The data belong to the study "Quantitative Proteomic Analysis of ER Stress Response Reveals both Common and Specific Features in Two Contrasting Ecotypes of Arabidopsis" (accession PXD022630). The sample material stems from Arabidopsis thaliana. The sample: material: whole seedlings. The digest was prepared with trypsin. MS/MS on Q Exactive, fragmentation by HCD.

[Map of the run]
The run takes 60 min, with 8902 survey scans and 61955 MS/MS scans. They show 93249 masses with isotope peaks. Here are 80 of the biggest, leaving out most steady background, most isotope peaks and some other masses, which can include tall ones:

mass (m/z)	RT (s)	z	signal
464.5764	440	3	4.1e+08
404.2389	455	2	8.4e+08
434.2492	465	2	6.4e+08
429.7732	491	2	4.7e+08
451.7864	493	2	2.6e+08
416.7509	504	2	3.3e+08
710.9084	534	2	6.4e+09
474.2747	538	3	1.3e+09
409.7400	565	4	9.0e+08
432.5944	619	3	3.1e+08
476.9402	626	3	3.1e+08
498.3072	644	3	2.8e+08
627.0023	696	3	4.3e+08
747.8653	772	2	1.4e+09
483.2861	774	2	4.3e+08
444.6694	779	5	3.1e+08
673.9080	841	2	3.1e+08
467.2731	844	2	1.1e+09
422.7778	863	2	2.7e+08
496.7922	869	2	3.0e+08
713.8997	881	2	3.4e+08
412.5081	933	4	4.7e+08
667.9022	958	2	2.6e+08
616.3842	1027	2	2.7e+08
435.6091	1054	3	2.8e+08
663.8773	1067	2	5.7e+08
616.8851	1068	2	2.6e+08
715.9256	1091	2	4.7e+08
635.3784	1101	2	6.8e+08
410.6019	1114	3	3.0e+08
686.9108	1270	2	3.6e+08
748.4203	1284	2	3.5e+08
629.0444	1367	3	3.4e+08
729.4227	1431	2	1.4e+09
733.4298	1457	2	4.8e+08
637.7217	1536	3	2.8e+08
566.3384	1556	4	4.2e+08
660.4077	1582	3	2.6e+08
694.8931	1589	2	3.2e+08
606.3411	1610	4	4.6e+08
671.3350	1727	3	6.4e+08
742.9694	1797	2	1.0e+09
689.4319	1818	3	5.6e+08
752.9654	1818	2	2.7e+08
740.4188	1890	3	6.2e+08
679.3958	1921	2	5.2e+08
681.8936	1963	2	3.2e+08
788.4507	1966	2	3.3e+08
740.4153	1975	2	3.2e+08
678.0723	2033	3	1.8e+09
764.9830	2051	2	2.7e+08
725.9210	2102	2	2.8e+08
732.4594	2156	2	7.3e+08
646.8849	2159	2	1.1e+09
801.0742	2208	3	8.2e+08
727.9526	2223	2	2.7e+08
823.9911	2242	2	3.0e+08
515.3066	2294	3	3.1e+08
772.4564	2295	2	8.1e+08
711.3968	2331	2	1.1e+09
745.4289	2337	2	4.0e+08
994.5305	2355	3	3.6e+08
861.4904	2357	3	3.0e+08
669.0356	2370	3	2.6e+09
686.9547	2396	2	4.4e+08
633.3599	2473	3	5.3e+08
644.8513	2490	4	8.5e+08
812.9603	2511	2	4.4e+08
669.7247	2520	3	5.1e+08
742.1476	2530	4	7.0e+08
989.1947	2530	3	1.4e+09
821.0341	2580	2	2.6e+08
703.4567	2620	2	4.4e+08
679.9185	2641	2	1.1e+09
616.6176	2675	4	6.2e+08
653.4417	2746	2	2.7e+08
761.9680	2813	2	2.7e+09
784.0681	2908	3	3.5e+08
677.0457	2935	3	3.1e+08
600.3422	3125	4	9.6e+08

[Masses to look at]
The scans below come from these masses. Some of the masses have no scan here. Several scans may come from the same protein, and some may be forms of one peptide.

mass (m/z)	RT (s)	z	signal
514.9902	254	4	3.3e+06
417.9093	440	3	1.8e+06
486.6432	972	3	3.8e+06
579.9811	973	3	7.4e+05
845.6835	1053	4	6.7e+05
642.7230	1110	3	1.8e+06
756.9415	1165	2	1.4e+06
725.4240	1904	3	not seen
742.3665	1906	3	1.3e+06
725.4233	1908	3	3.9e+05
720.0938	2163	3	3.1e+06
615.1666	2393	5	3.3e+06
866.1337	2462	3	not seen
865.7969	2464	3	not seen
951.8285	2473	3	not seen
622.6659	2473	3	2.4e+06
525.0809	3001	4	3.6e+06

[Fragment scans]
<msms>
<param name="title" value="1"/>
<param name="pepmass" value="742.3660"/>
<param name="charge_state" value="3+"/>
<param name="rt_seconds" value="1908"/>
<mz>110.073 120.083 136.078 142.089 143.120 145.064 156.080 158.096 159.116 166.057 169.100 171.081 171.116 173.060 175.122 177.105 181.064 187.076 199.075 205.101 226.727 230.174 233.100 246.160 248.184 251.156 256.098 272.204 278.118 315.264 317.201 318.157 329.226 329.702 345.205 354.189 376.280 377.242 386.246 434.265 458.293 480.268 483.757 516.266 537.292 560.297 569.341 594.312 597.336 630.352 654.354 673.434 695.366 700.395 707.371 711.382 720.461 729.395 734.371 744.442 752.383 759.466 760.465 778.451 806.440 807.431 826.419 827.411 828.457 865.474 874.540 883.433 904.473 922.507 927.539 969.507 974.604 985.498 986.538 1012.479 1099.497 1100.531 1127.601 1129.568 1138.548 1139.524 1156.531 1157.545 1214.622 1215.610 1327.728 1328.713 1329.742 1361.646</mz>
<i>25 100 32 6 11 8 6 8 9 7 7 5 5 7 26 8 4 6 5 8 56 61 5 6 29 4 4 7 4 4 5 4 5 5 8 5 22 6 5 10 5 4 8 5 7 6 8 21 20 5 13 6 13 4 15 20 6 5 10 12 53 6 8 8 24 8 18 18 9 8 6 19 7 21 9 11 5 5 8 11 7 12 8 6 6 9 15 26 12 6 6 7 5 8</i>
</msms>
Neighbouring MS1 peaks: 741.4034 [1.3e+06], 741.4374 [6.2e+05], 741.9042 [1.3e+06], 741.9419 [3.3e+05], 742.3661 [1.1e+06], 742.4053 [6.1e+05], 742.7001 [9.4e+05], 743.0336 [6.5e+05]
Fragment assignments: 175.122 = y1; 246.160 = y2; 317.201 = y3; 480.268 = y4; 537.292 = y5; 594.312 = y6; 695.366 = y7; 752.383 = y8; 865.474 = y9; 922.507 = y10; 377.242 = b1; 434.265 = b2; 597.336 = b3; 654.354 = b4; 711.382 = b5; 826.419 = b6; 883.433 = b7; 1012.479 = b8; 1099.497 = b9; 1156.531 = b10; 158.096 = y1-17; 734.371 = y8-18; 904.473 = y10-18; 1138.548 = b10-18; 1139.524 = b10-17; 569.341 = a3; 143.120 = GL-28 internal; 145.064 = SG internal; 171.116 = GL internal; 173.060 = GN(deam) internal; 177.105 = GF-28 internal; 187.076 = GE internal; 205.101 = GF internal; 278.118 = GYG internal; 120.083 = F immonium; 136.078 = Y immonium; 230.174 = cleaved tag; 827.411 = b6 13C
ID: (tmt)-FGYGGN(deam)GESGFGLGTGGYAAR
Probability: 0.99
Protein: RRM domain-containing protein (C24_LOCUS11950, A0A5S9XA36)

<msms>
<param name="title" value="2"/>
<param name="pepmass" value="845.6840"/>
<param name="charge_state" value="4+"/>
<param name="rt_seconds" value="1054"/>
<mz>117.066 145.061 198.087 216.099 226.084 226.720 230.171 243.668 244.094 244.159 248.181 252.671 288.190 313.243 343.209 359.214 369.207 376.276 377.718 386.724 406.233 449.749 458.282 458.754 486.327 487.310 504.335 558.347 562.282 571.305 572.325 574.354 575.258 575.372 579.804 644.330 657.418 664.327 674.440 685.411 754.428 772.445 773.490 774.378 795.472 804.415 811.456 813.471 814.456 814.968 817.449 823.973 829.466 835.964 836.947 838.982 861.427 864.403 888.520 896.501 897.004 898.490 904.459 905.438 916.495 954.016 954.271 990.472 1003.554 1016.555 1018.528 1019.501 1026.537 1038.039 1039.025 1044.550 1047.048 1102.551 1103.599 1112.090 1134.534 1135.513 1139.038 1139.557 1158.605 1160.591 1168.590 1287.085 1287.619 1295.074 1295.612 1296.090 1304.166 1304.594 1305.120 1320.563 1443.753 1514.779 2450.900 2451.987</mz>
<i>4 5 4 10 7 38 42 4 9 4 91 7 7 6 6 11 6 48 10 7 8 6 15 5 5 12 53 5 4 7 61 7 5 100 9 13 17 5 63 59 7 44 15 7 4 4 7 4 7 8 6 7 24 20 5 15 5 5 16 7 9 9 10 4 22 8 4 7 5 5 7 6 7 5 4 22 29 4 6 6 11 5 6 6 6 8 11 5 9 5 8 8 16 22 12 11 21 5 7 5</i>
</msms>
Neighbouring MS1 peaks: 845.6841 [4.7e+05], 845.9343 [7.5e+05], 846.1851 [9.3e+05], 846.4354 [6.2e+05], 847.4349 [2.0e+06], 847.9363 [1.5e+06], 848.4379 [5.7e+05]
Fragment assignments: 376.276 = y1; 504.335 = y2; 252.671 = y2^2; 575.372 = y3; 288.190 = y3^2; 674.440 = y4; 888.520 = y6; 795.472 = y10^2; 838.982 = y11^2; 896.501 = y12^2; 954.016 = y13^2; 1018.528 = y14^2; 1047.048 = y15^2; 1168.590 = y17^2; 359.214 = b1; 458.282 = b2; 572.325 = b3; 685.411 = b4; 772.445 = b5; 829.466 = b6; 916.495 = b7; 1044.550 = b8; 1158.605 = b9; 1287.619 = b10; 1139.038 = b17^2; 486.327 = y2-18; 487.310 = y2-17; 244.159 = y2-17^2; 558.347 = y3-17; 657.418 = y4-17; 1038.039 = y15-18^2; 1102.551 = y16-18^2; 754.428 = b5-18; 811.456 = b6-18; 898.490 = b7-18; 1026.537 = b8-18; 1295.612 = b20-17^2; 1016.555 = a8; 117.066 = SG-28 internal; 145.061 = SG internal; 198.087 = SQ-18 internal; 216.099 = SQ internal; 226.084 = NE-18 internal; 244.094 = NE internal; 230.171 = cleaved tag; 897.004 = y12^2 13C; 1139.557 = b17^2 13C
ID: (tmt)-EVNISGSQNEGEDDSK(tmt)ETNDVVAQK(tmt)
Probability: 0.90
Protein: hypothetical protein (AT9943_LOCUS2835, A0A7G2DXR5)

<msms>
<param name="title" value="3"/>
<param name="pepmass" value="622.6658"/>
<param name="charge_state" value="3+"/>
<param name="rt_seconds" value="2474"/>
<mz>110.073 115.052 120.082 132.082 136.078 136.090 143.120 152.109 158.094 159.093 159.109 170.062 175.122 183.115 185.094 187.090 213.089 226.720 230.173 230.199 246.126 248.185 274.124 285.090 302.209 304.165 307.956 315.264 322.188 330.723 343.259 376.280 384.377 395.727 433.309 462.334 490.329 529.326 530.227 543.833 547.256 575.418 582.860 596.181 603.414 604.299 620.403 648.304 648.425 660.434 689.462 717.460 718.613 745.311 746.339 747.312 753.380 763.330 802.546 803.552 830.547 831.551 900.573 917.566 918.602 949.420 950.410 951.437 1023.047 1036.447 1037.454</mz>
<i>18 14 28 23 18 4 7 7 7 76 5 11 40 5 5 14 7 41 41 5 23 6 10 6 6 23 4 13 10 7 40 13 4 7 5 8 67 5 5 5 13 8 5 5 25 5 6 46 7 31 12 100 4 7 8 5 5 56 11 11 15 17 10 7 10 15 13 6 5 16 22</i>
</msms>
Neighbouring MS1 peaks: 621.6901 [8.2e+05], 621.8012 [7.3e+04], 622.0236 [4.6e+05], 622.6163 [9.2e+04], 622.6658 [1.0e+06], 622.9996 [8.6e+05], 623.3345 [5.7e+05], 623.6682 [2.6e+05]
Fragment assignments: 175.122 = y1; 304.165 = y2; 547.256 = y4; 648.304 = y5; 763.330 = y6; 949.420 = y7; 1036.447 = y8; 343.259 = b1; 490.329 = b2; 603.414 = b3; 660.434 = b4; 717.460 = b5; 830.547 = b6; 917.566 = b7; 158.094 = y1-17; 530.227 = y4-17; 745.311 = y6-18; 315.264 = a1; 462.334 = a2; 575.418 = a3; 689.462 = a5; 802.546 = a6; 115.052 = GG internal; 246.126 = SW-28 internal; 274.124 = SW internal; 120.082 = F immonium; 159.093 = W immonium; 230.173 = cleaved tag; 950.410 = y7 13C
ID: (tmt)-LFIGGISWDTNEER
Probability: 0.99
Protein: RRM domain-containing protein (C24_LOCUS11950, A0A5S9XA36)

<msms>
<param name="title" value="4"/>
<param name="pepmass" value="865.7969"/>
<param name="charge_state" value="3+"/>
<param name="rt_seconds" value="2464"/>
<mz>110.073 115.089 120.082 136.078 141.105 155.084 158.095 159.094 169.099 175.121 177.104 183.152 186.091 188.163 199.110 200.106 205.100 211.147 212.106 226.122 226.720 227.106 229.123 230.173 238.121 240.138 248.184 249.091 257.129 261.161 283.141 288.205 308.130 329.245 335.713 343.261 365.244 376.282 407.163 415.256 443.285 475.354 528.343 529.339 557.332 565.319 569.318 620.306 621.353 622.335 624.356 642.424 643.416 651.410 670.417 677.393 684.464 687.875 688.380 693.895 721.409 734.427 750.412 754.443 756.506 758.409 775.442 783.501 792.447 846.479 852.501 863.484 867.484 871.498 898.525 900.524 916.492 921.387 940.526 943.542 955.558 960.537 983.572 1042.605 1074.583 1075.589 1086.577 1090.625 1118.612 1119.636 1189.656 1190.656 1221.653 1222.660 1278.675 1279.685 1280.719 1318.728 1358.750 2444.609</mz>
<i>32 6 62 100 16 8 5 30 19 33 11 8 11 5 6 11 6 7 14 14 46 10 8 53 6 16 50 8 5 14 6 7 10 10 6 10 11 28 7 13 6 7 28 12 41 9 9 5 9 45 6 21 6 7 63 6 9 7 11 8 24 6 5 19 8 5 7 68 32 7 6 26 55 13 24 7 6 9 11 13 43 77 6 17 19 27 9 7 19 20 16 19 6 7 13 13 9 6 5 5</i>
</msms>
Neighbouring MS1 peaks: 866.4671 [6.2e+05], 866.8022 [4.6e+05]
Fragment assignments: 175.121 = y1; 288.205 = y2; 565.319 = y5; 622.335 = y6; 721.409 = y7; 792.447 = y8; 863.484 = y9; 960.537 = y10; 1074.583 = y11; 1221.653 = y12; 1278.675 = y13; 329.245 = b1; 443.285 = b2; 557.332 = b3; 670.417 = b4; 783.501 = b5; 898.525 = b6; 955.558 = b7; 1118.612 = b8; 1189.656 = b9; 158.095 = y1-17; 529.339 = a3; 642.424 = a4; 1090.625 = a8; 141.105 = PA-28 internal; 169.099 = PA internal; 177.104 = GF-28 internal; 186.091 = QG internal; 200.106 = AQ internal; 205.100 = GF internal; 212.106 = NP internal; 229.123 = LN(deam) internal; 240.138 = PAA internal; 257.129 = AQG internal; 283.141 = NPA internal; 407.163 = N(deam)GYA internal; 120.082 = F immonium; 136.078 = Y immonium; 230.173 = cleaved tag; 643.416 = a4 13C; 1190.656 = b9 13C; 1222.660 = y12 13C; 1279.685 = y13 13C
ID: (tmt)-VNNLLN(deam)GYAQGFNPAAVGGYGLR
Probability: 0.99
Protein: RRM domain-containing protein (C24_LOCUS11950, A0A5S9XA36)

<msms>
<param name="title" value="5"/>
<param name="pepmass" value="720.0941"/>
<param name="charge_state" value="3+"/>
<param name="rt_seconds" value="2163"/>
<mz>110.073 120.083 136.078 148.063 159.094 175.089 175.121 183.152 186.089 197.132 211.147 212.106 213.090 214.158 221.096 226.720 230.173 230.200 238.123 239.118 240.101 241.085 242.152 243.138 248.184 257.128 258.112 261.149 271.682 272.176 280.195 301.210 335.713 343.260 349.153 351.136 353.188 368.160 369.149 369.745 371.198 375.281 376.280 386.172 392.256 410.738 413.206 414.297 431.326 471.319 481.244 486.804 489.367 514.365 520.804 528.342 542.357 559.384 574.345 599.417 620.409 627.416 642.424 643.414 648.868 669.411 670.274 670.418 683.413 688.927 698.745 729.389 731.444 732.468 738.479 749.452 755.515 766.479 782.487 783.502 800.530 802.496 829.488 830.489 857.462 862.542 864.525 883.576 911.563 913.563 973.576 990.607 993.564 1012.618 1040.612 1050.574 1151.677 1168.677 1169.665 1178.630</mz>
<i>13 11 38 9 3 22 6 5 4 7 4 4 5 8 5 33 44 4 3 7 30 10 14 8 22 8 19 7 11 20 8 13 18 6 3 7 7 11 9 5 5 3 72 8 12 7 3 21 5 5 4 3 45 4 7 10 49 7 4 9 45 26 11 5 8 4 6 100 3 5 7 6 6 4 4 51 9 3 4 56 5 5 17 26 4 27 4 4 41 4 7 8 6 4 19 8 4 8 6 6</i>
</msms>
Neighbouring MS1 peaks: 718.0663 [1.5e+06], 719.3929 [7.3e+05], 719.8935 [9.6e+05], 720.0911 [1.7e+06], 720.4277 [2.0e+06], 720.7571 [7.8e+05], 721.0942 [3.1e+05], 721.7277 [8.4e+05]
Fragment assignments: 376.280 = y1; 489.367 = y2; 620.409 = y3; 749.452 = y4; 862.542 = y5; 990.607 = y6; 301.210 = b1; 414.297 = b2; 542.357 = b3; 670.418 = b4; 783.502 = b5; 911.563 = b6; 1040.612 = b7; 1168.677 = b8; 731.444 = y4-18; 973.576 = y6-17; 766.479 = b5-17; 514.365 = a3; 642.424 = a4; 755.515 = a5; 883.576 = a6; 1012.618 = a7; 214.158 = LQ-28 internal; 240.101 = QE-18 internal; 242.152 = LQ internal; 243.138 = LE internal; 257.128 = QQ internal; 258.112 = QE internal; 353.188 = LQE-18 internal; 368.160 = QEQ-18 internal; 371.198 = LQE internal; 386.172 = QEQ internal; 230.173 = cleaved tag; 1169.665 = b8 13C
ID: (tmt)-ALQQLQEQQLEMLK(tmt)
Probability: 0.99
Protein: hypothetical protein (AT9943_LOCUS12166, A0A7G2ENS5)

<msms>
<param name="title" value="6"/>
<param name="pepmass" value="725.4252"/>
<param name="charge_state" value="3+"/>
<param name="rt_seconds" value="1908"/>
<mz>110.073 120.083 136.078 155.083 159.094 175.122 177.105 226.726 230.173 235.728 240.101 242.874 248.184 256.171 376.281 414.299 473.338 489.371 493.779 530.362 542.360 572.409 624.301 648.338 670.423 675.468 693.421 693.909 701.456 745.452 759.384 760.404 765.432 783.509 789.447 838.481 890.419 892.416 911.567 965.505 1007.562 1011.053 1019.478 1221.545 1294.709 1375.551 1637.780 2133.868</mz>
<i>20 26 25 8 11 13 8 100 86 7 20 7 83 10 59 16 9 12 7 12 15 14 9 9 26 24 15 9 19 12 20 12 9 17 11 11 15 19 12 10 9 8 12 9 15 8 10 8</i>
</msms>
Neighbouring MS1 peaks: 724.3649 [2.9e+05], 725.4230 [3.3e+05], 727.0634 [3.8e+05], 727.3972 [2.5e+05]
Compared with scan 5, the neutral mass is about 15.99 Da heavier. Recurring here: that scan's b2, b3, b4, b5, b6, y1 and y2.
Fragment assignments: 376.281 = y1; 489.371 = y2; 414.299 = b2; 542.360 = b3; 670.423 = b4; 783.509 = b5; 911.567 = b6; 572.409 = y3-64; 701.456 = y4-64; 230.173 = cleaved tag
ID: (tmt)-ALQQLQEQQLEM(ox)LK(tmt)
Probability: 0.99
Protein: hypothetical protein (AT9943_LOCUS12166, A0A7G2ENS5)

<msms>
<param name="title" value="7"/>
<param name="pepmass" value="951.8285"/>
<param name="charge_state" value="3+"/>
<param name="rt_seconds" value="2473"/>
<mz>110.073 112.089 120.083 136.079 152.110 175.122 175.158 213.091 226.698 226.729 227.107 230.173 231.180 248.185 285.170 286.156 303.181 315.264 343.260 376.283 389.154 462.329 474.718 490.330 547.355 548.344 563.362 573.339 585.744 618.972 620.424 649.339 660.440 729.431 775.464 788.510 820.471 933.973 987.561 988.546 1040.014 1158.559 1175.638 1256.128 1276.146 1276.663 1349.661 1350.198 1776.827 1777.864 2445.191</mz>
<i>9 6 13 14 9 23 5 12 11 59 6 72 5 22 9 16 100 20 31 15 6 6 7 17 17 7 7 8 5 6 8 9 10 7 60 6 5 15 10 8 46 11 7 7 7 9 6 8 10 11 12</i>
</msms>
Fragment assignments: 175.122 = y1; 303.181 = y2; 933.973 = y15^2; 1040.014 = y17^2; 1256.128 = y21^2; 343.260 = b1; 490.330 = b2; 547.355 = b3; 660.440 = b4; 775.464 = b5; 987.561 = b7; 1175.638 = b9; 1276.146 = b20^2; 285.170 = y2-18; 286.156 = y2-17; 1158.559 = y9-17; 315.264 = a1; 462.329 = a2; 213.091 = DP internal; 112.089 = R-17 immonium; 120.083 = F immonium; 136.079 = Y immonium; 230.173 = cleaved tag; 231.180 = cleaved tag 13C; 1276.663 = b20^2 13C
ID: (tmt)-LFGIDPDSTIQYVENRPFNDQR
Probability: 0.90
Protein: Trifunctional UDP-glucose 4,6-dehydratase/UDP-4-keto-6-deoxy-D-glucose 3,5-epimerase/UDP-4-keto-L-rhamnose-reductase RHM3 (RHM3, Q9LH76)

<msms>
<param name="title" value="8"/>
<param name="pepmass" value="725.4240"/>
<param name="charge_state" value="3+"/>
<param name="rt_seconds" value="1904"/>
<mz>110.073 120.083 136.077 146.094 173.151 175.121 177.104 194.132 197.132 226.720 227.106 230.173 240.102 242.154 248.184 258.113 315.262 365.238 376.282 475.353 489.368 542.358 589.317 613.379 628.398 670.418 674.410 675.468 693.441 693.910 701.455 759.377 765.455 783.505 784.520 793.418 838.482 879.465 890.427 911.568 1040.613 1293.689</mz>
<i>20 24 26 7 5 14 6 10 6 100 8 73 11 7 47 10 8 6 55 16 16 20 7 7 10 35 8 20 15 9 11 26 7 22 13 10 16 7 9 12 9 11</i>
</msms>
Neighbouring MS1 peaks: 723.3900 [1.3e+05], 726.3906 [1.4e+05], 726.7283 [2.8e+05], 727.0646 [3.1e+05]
Same precursor as scan 6 and at about the same time. Shared peaks include that scan's b3, b4, b5, b6, y1 and y2.
Fragment assignments: 376.282 = y1; 489.368 = y2; 765.455 = y4; 542.358 = b3; 670.418 = b4; 783.505 = b5; 911.568 = b6; 1040.613 = b7; 701.455 = y4-64; 230.173 = cleaved tag; 784.520 = b5 13C
ID: (tmt)-ALQQLQEQQLEM(ox)LK(tmt)
Probability: 0.99
Protein: hypothetical protein (AT9943_LOCUS12166, A0A7G2ENS5)

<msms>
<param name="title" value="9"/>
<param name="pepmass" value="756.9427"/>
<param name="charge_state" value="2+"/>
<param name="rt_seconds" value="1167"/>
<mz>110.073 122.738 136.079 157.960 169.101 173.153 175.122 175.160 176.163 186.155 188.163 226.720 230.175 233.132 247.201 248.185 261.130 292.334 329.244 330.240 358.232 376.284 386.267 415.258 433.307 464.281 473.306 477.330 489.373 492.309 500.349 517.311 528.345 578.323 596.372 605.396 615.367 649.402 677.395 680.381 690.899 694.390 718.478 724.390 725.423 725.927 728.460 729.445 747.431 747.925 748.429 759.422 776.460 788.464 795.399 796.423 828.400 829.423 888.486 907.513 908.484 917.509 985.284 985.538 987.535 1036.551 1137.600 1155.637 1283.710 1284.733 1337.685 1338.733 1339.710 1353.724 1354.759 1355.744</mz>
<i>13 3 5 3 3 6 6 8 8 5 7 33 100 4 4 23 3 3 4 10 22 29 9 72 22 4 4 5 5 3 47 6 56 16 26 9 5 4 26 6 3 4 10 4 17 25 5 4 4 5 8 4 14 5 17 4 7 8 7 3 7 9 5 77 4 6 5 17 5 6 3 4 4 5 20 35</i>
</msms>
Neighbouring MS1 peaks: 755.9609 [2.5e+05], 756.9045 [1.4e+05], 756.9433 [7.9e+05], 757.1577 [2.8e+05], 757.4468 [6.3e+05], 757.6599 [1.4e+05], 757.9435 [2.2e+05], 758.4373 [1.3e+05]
Fragment assignments: 376.284 = y1; 433.307 = y2; 596.372 = y3; 725.423 = y4; 888.486 = y5; 985.538 = y6; 1155.637 = y8; 578.323 = y8^2; 358.232 = b1; 415.258 = b2; 528.345 = b3; 788.464 = b5; 917.509 = b6; 1137.600 = b8; 330.240 = a1; 500.349 = a3; 748.429 = parent-17^2; 233.132 = PY-28 internal; 261.130 = PY internal; 136.079 = Y immonium; 230.175 = cleaved tag
ID: (tmt)-QGIPYEYGK(tmt)
Probability: 0.99
Protein: Trifunctional UDP-glucose 4,6-dehydratase/UDP-4-keto-6-deoxy-D-glucose 3,5-epimerase/UDP-4-keto-L-rhamnose-reductase RHM3 (RHM3, Q9LH76)

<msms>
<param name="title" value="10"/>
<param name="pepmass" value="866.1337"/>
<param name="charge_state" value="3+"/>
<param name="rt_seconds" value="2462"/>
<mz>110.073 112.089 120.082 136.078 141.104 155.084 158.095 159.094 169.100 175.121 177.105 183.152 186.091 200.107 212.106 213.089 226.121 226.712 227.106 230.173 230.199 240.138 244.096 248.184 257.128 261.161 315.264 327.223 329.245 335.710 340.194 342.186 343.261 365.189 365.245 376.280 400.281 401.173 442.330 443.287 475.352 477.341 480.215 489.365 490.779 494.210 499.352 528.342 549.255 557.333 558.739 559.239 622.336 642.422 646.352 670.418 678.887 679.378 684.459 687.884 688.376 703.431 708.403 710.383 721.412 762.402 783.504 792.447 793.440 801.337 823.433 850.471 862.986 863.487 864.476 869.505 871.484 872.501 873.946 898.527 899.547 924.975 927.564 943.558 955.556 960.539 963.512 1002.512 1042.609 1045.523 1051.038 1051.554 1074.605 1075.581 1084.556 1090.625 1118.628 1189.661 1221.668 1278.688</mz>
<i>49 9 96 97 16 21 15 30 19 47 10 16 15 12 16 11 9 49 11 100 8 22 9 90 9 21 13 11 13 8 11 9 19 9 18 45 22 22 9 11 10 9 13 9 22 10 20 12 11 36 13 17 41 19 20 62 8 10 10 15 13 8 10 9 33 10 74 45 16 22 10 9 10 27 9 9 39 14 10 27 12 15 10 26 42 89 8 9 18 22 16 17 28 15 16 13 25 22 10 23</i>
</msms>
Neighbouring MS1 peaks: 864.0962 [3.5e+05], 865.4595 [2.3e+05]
Fragment assignments: 175.121 = y1; 622.336 = y6; 721.412 = y7; 792.447 = y8; 863.487 = y9; 960.539 = y10; 1221.668 = y12; 1278.688 = y13; 329.245 = b1; 443.287 = b2; 557.333 = b3; 670.418 = b4; 783.504 = b5; 898.527 = b6; 955.556 = b7; 1118.628 = b8; 1189.661 = b9; 158.095 = y1-17; 327.223 = y3-18; 642.422 = a4; 927.564 = a7; 1090.625 = a8; 240.138 = PAA internal; 257.128 = AQG internal; 342.186 = NNL internal; 112.089 = R-17 immonium; 120.082 = F immonium; 136.078 = Y immonium; 230.173 = cleaved tag; 793.440 = y8 13C; 864.476 = y9 13C
ID: (tmt)-VNNLLN(deam)GYAQGFNPAAVGGYGLR with an M+1 precursor
Probability: 0.90
Protein: RRM domain-containing protein (C24_LOCUS11950, A0A5S9XA36)

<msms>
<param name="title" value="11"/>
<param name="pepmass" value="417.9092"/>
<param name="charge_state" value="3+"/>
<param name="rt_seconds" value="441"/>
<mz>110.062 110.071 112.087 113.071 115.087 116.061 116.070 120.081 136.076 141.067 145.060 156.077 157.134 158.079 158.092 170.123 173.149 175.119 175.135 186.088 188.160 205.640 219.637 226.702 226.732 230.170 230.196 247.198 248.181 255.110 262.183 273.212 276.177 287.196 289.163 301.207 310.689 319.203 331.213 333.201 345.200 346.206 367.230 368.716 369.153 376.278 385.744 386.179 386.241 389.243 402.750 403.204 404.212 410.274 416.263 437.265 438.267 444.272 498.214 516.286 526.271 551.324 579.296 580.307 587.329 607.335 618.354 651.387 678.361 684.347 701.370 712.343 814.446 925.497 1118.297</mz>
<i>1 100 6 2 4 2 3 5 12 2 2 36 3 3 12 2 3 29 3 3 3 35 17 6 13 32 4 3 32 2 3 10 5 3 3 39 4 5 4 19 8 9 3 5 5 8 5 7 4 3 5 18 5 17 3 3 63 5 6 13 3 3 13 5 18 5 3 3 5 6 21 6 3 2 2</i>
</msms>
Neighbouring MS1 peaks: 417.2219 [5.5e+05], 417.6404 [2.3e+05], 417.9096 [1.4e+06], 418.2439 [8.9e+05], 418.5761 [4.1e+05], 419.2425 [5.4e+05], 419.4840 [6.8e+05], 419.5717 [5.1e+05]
Fragment assignments: 175.119 = y1; 289.163 = y2; 403.204 = y3; 516.286 = y4; 587.329 = y5; 701.370 = y6; 814.446 = y7; 301.207 = b1; 438.267 = b2; 219.637 = b2^2; 276.177 = b3^2; 333.201 = b4^2; 368.716 = b5^2; 158.092 = y1-17; 386.179 = y3-17; 684.347 = y6-17; 416.263 = b6-18^2; 273.212 = a1; 410.274 = a2; 186.088 = NA internal; 110.071 = H immonium; 112.087 = R-17 immonium; 230.170 = cleaved tag; 404.212 = y3 13C
ID: (tmt)-AHLNAINNR
Probability: 0.90
Protein: Uncharacterized protein F14G9.10 (F14G9.10, Q9C7K4)

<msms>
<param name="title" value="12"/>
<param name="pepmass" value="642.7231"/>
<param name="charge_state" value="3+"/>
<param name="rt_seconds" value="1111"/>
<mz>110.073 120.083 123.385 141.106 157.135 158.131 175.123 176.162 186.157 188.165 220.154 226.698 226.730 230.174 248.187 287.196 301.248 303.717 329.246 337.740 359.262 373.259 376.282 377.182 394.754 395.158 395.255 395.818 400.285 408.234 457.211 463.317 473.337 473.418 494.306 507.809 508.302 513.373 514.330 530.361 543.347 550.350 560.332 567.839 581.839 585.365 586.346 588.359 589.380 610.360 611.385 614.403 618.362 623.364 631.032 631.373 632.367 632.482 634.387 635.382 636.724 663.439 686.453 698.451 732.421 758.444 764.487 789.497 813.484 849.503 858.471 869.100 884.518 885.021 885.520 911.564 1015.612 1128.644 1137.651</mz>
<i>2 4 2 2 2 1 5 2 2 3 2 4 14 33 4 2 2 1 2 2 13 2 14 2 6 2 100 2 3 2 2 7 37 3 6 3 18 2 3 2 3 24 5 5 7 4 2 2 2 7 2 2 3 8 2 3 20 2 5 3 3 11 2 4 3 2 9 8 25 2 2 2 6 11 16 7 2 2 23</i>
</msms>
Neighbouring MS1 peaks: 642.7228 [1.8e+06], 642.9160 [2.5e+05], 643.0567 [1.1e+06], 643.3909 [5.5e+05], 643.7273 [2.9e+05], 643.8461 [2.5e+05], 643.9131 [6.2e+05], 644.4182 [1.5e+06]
Fragment assignments: 376.282 = y1; 463.317 = y2; 550.350 = y3; 663.439 = y4; 764.487 = y5; 911.564 = y6; 1137.651 = y8; 337.740 = b2^2; 789.497 = b3; 395.255 = b3^2; 1015.612 = b5; 508.302 = b5^2; 581.839 = b6^2; 632.367 = b7^2; 732.421 = b9^2; 359.262 = y1-17; 560.332 = y8-18^2; 623.364 = b7-18^2; 636.724 = parent-18^3; 120.083 = F immonium; 230.174 = cleaved tag
ID: (tmt)-SK(tmt)DPEFTISSK(tmt)
Probability: 0.99
Protein: 3-oxoacyl-[acyl-carrier-protein] synthase-like protein (At5g04520, Q9LZ73)

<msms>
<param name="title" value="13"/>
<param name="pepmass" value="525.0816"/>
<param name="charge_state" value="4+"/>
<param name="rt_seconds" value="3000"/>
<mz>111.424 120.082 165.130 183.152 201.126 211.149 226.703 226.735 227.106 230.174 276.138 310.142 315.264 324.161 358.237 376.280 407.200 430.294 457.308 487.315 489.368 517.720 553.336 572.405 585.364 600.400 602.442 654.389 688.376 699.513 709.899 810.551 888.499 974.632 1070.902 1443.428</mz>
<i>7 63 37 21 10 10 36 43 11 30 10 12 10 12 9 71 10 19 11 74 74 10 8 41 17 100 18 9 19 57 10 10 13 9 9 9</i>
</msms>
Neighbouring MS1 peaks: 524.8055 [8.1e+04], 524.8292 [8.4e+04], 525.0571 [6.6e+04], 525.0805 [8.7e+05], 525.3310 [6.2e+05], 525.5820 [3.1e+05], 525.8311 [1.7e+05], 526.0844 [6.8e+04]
Fragment assignments: 376.280 = y1; 489.368 = y2; 602.442 = y3; 699.513 = y4; 974.632 = y6; 430.294 = b2; 487.315 = b3; 600.400 = b4; 810.551 = y5-17; 315.264 = a1; 572.405 = a4; 183.152 = LP-28 internal; 201.126 = TV internal; 211.149 = LP internal; 227.106 = PE internal; 276.138 = FQ internal; 324.161 = PPE internal; 120.082 = F immonium; 230.174 = cleaved tag
ID: (tmt)-LSGLPPETVFQPLLK(tmt)
Probability: 0.99
Protein: Gb|AAD26879.1 (Q9FG63)

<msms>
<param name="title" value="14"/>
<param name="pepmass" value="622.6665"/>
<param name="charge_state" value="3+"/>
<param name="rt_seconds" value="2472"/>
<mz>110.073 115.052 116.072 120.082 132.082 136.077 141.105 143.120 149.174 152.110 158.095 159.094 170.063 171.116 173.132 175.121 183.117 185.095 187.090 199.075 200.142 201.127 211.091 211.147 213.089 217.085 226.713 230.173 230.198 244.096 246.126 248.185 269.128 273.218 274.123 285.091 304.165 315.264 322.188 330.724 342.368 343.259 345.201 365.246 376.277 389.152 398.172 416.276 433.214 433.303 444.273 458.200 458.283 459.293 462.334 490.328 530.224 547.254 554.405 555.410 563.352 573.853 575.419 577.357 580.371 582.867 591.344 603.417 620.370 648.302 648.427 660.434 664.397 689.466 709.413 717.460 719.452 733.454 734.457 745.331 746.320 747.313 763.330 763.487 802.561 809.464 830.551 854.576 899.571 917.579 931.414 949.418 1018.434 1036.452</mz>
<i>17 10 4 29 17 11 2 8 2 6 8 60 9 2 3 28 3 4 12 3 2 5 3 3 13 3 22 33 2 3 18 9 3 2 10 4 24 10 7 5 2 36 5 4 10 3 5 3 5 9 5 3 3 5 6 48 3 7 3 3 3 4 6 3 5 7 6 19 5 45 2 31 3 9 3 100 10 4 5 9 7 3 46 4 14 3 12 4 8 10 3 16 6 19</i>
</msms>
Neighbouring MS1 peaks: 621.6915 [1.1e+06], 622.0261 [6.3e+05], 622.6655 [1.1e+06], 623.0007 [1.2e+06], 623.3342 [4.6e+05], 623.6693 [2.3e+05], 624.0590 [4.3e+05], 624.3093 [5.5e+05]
The same precursor as scan 3 and at about the same time. Recurring here: that scan's b7, y1, y2, y4, y5, y6, y7 and y8.
Fragment assignments: 175.121 = y1; 304.165 = y2; 433.214 = y3; 547.254 = y4; 648.302 = y5; 763.330 = y6; 949.418 = y7; 1036.452 = y8; 343.259 = b1; 490.328 = b2; 603.417 = b3; 660.434 = b4; 717.460 = b5; 830.551 = b6; 917.579 = b7; 158.095 = y1-17; 530.224 = y4-17; 745.331 = y6-18; 931.414 = y7-18; 1018.434 = y8-18; 899.571 = b7-18; 315.264 = a1; 462.334 = a2; 575.419 = a3; 689.466 = a5; 802.561 = a6; 115.052 = GG internal; 143.120 = IG-28 internal; 171.116 = IG internal; 173.132 = IS-28 internal; 183.117 = IS-18 internal; 199.075 = DT-18 internal; 201.127 = IS internal; 217.085 = DT internal; 244.096 = NE internal; 246.126 = SW-28 internal; 274.123 = SW internal; 389.152 = SWD internal; 120.082 = F immonium; 159.094 = W immonium; 230.173 = cleaved tag
ID: (tmt)-LFIGGISWDTNEER
Probability: 0.99
Protein: RRM domain-containing protein (C24_LOCUS11950, A0A5S9XA36)

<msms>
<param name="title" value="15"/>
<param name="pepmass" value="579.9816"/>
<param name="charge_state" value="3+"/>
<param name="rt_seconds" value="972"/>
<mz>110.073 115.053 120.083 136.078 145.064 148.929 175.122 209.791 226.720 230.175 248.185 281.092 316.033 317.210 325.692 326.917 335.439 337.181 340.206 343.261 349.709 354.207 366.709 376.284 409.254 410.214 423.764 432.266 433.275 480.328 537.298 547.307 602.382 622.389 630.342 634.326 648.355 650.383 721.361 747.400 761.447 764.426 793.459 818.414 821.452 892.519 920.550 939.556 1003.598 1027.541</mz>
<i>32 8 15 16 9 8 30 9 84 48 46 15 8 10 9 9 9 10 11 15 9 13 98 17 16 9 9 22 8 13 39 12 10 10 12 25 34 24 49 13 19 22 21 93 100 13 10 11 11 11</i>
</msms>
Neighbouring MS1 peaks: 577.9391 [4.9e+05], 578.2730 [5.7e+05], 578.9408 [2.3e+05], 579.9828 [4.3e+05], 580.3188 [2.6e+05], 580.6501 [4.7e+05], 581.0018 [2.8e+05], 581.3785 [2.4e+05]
Fragment assignments: 175.122 = y1; 432.266 = y4; 634.326 = y6; 721.361 = y7; 818.414 = y8; 317.210 = b1; 537.298 = b3; 650.383 = b4; 764.426 = b6; 821.452 = b7; 622.389 = a4; 793.459 = a7; 136.078 = Y immonium; 230.175 = cleaved tag; 433.275 = y4 13C
ID: (tmt)-SYGIGGGVPSSDVSAR
Probability: 0.99
Protein: RRM domain-containing protein (C24_LOCUS11950, A0A5S9XA36)

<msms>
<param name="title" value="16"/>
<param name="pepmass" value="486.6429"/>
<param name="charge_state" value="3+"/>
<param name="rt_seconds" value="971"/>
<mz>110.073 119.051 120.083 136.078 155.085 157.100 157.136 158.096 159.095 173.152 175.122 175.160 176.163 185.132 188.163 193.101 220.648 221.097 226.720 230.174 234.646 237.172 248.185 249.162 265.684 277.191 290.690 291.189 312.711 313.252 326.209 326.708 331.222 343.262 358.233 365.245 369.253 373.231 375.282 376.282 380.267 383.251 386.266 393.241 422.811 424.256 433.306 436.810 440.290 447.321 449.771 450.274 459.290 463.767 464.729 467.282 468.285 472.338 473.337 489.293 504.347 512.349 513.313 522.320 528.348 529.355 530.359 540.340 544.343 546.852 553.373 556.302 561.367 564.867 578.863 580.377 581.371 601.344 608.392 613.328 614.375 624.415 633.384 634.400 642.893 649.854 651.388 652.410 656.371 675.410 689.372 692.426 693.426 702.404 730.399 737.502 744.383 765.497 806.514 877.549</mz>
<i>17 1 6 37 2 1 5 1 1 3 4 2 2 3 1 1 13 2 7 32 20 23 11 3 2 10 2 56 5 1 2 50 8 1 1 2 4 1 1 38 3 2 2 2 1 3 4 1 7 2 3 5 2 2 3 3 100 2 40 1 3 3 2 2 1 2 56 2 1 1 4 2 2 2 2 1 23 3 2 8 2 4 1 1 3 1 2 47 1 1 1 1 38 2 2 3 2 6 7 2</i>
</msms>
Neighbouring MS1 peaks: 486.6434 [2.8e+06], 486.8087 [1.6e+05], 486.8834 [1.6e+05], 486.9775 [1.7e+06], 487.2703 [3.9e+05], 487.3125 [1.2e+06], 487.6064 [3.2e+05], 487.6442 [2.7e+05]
Fragment assignments: 376.282 = y1; 473.337 = y2; 237.172 = y2^2; 530.359 = y3; 265.684 = y3^2; 693.426 = y4; 806.514 = y5; 877.549 = y6; 331.222 = b1; 468.285 = b2; 234.646 = b2^2; 581.371 = b3; 291.189 = b3^2; 652.410 = b4; 326.708 = b4^2; 765.497 = b5; 383.251 = b5^2; 512.349 = y3-18; 675.410 = y4-18; 450.274 = b2-18; 634.400 = b4-18; 440.290 = a2; 553.373 = a3; 624.415 = a4; 737.502 = a5; 155.085 = GP internal; 157.136 = LA-28 internal; 185.132 = LA internal; 193.101 = YG-28 internal; 221.097 = YG internal; 110.073 = H immonium; 136.078 = Y immonium; 230.174 = cleaved tag
ID: (tmt)-THLAIYGPK(tmt)
Probability: 0.99
Protein: procollagen-proline 4-dioxygenase (AT9943_LOCUS12296, A0A7G2ERG3)

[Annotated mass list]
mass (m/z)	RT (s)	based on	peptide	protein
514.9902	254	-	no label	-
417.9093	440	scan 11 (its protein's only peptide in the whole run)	(tmt)-AHLNAINNR	F14G9.10 (rests on one peptide)
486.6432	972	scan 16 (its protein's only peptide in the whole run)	(tmt)-THLAIYGPK(tmt)	procollagen-proline 4-dioxygenase (A0A7G2ERG3) (rests on one peptide)
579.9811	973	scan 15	(tmt)-SYGIGGGVPSSDVSAR	RRM domain-containing protein (A0A5S9XA36)
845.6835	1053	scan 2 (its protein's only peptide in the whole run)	(tmt)-EVNISGSQNEGEDDSK(tmt)ETNDVVAQK(tmt)	hypothetical protein (A0A7G2DXR5) (rests on one peptide)
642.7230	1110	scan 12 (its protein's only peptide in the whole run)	(tmt)-SK(tmt)DPEFTISSK(tmt)	3-oxoacyl-[acyl-carrier-protein] synthase-like protein (Q9LZ73) (rests on one peptide)
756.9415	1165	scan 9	(tmt)-QGIPYEYGK(tmt)	RHM3
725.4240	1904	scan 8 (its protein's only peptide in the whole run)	(tmt)-ALQQLQEQQLEM(ox)LK(tmt)	hypothetical protein (A0A7G2ENS5) (rests on one peptide)
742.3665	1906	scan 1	(tmt)-FGYGGN(deam)GESGFGLGTGGYAAR	RRM domain-containing protein (A0A5S9XA36)
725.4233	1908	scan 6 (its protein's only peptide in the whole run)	(tmt)-ALQQLQEQQLEM(ox)LK(tmt)	hypothetical protein (A0A7G2ENS5) (rests on one peptide)
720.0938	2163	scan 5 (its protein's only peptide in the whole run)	(tmt)-ALQQLQEQQLEMLK(tmt)	hypothetical protein (A0A7G2ENS5) (rests on one peptide)
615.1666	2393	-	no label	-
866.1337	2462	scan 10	(tmt)-VNNLLN(deam)GYAQGFNPAAVGGYGLR with an M+1 precursor	RRM domain-containing protein (A0A5S9XA36)
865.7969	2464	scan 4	(tmt)-VNNLLN(deam)GYAQGFNPAAVGGYGLR	RRM domain-containing protein (A0A5S9XA36)
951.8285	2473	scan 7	(tmt)-LFGIDPDSTIQYVENRPFNDQR	RHM3
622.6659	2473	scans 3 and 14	(tmt)-LFIGGISWDTNEER	RRM domain-containing protein (A0A5S9XA36)
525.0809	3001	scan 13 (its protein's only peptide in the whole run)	(tmt)-LSGLPPETVFQPLLK(tmt)	Gb|AAD26879.1 (Q9FG63) (rests on one peptide)

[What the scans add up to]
- Scans 1, 3, 4, 10, 14 and 15: 4 peptides of RRM domain-containing protein (C24_LOCUS11950, A0A5S9XA36). These scans cover residues 8-21, 208-230, 378-398 and 456-471 of its 521 residues.
- Scans 7 and 9: 2 peptides of Trifunctional UDP-glucose 4,6-dehydratase/UDP-4-keto-6-deoxy-D-glucose 3,5-epimerase/UDP-4-keto-L-rhamnose-reductase RHM3 (RHM3, Q9LH76). These scans cover residues 268-289 and 402-410 of its 664 residues.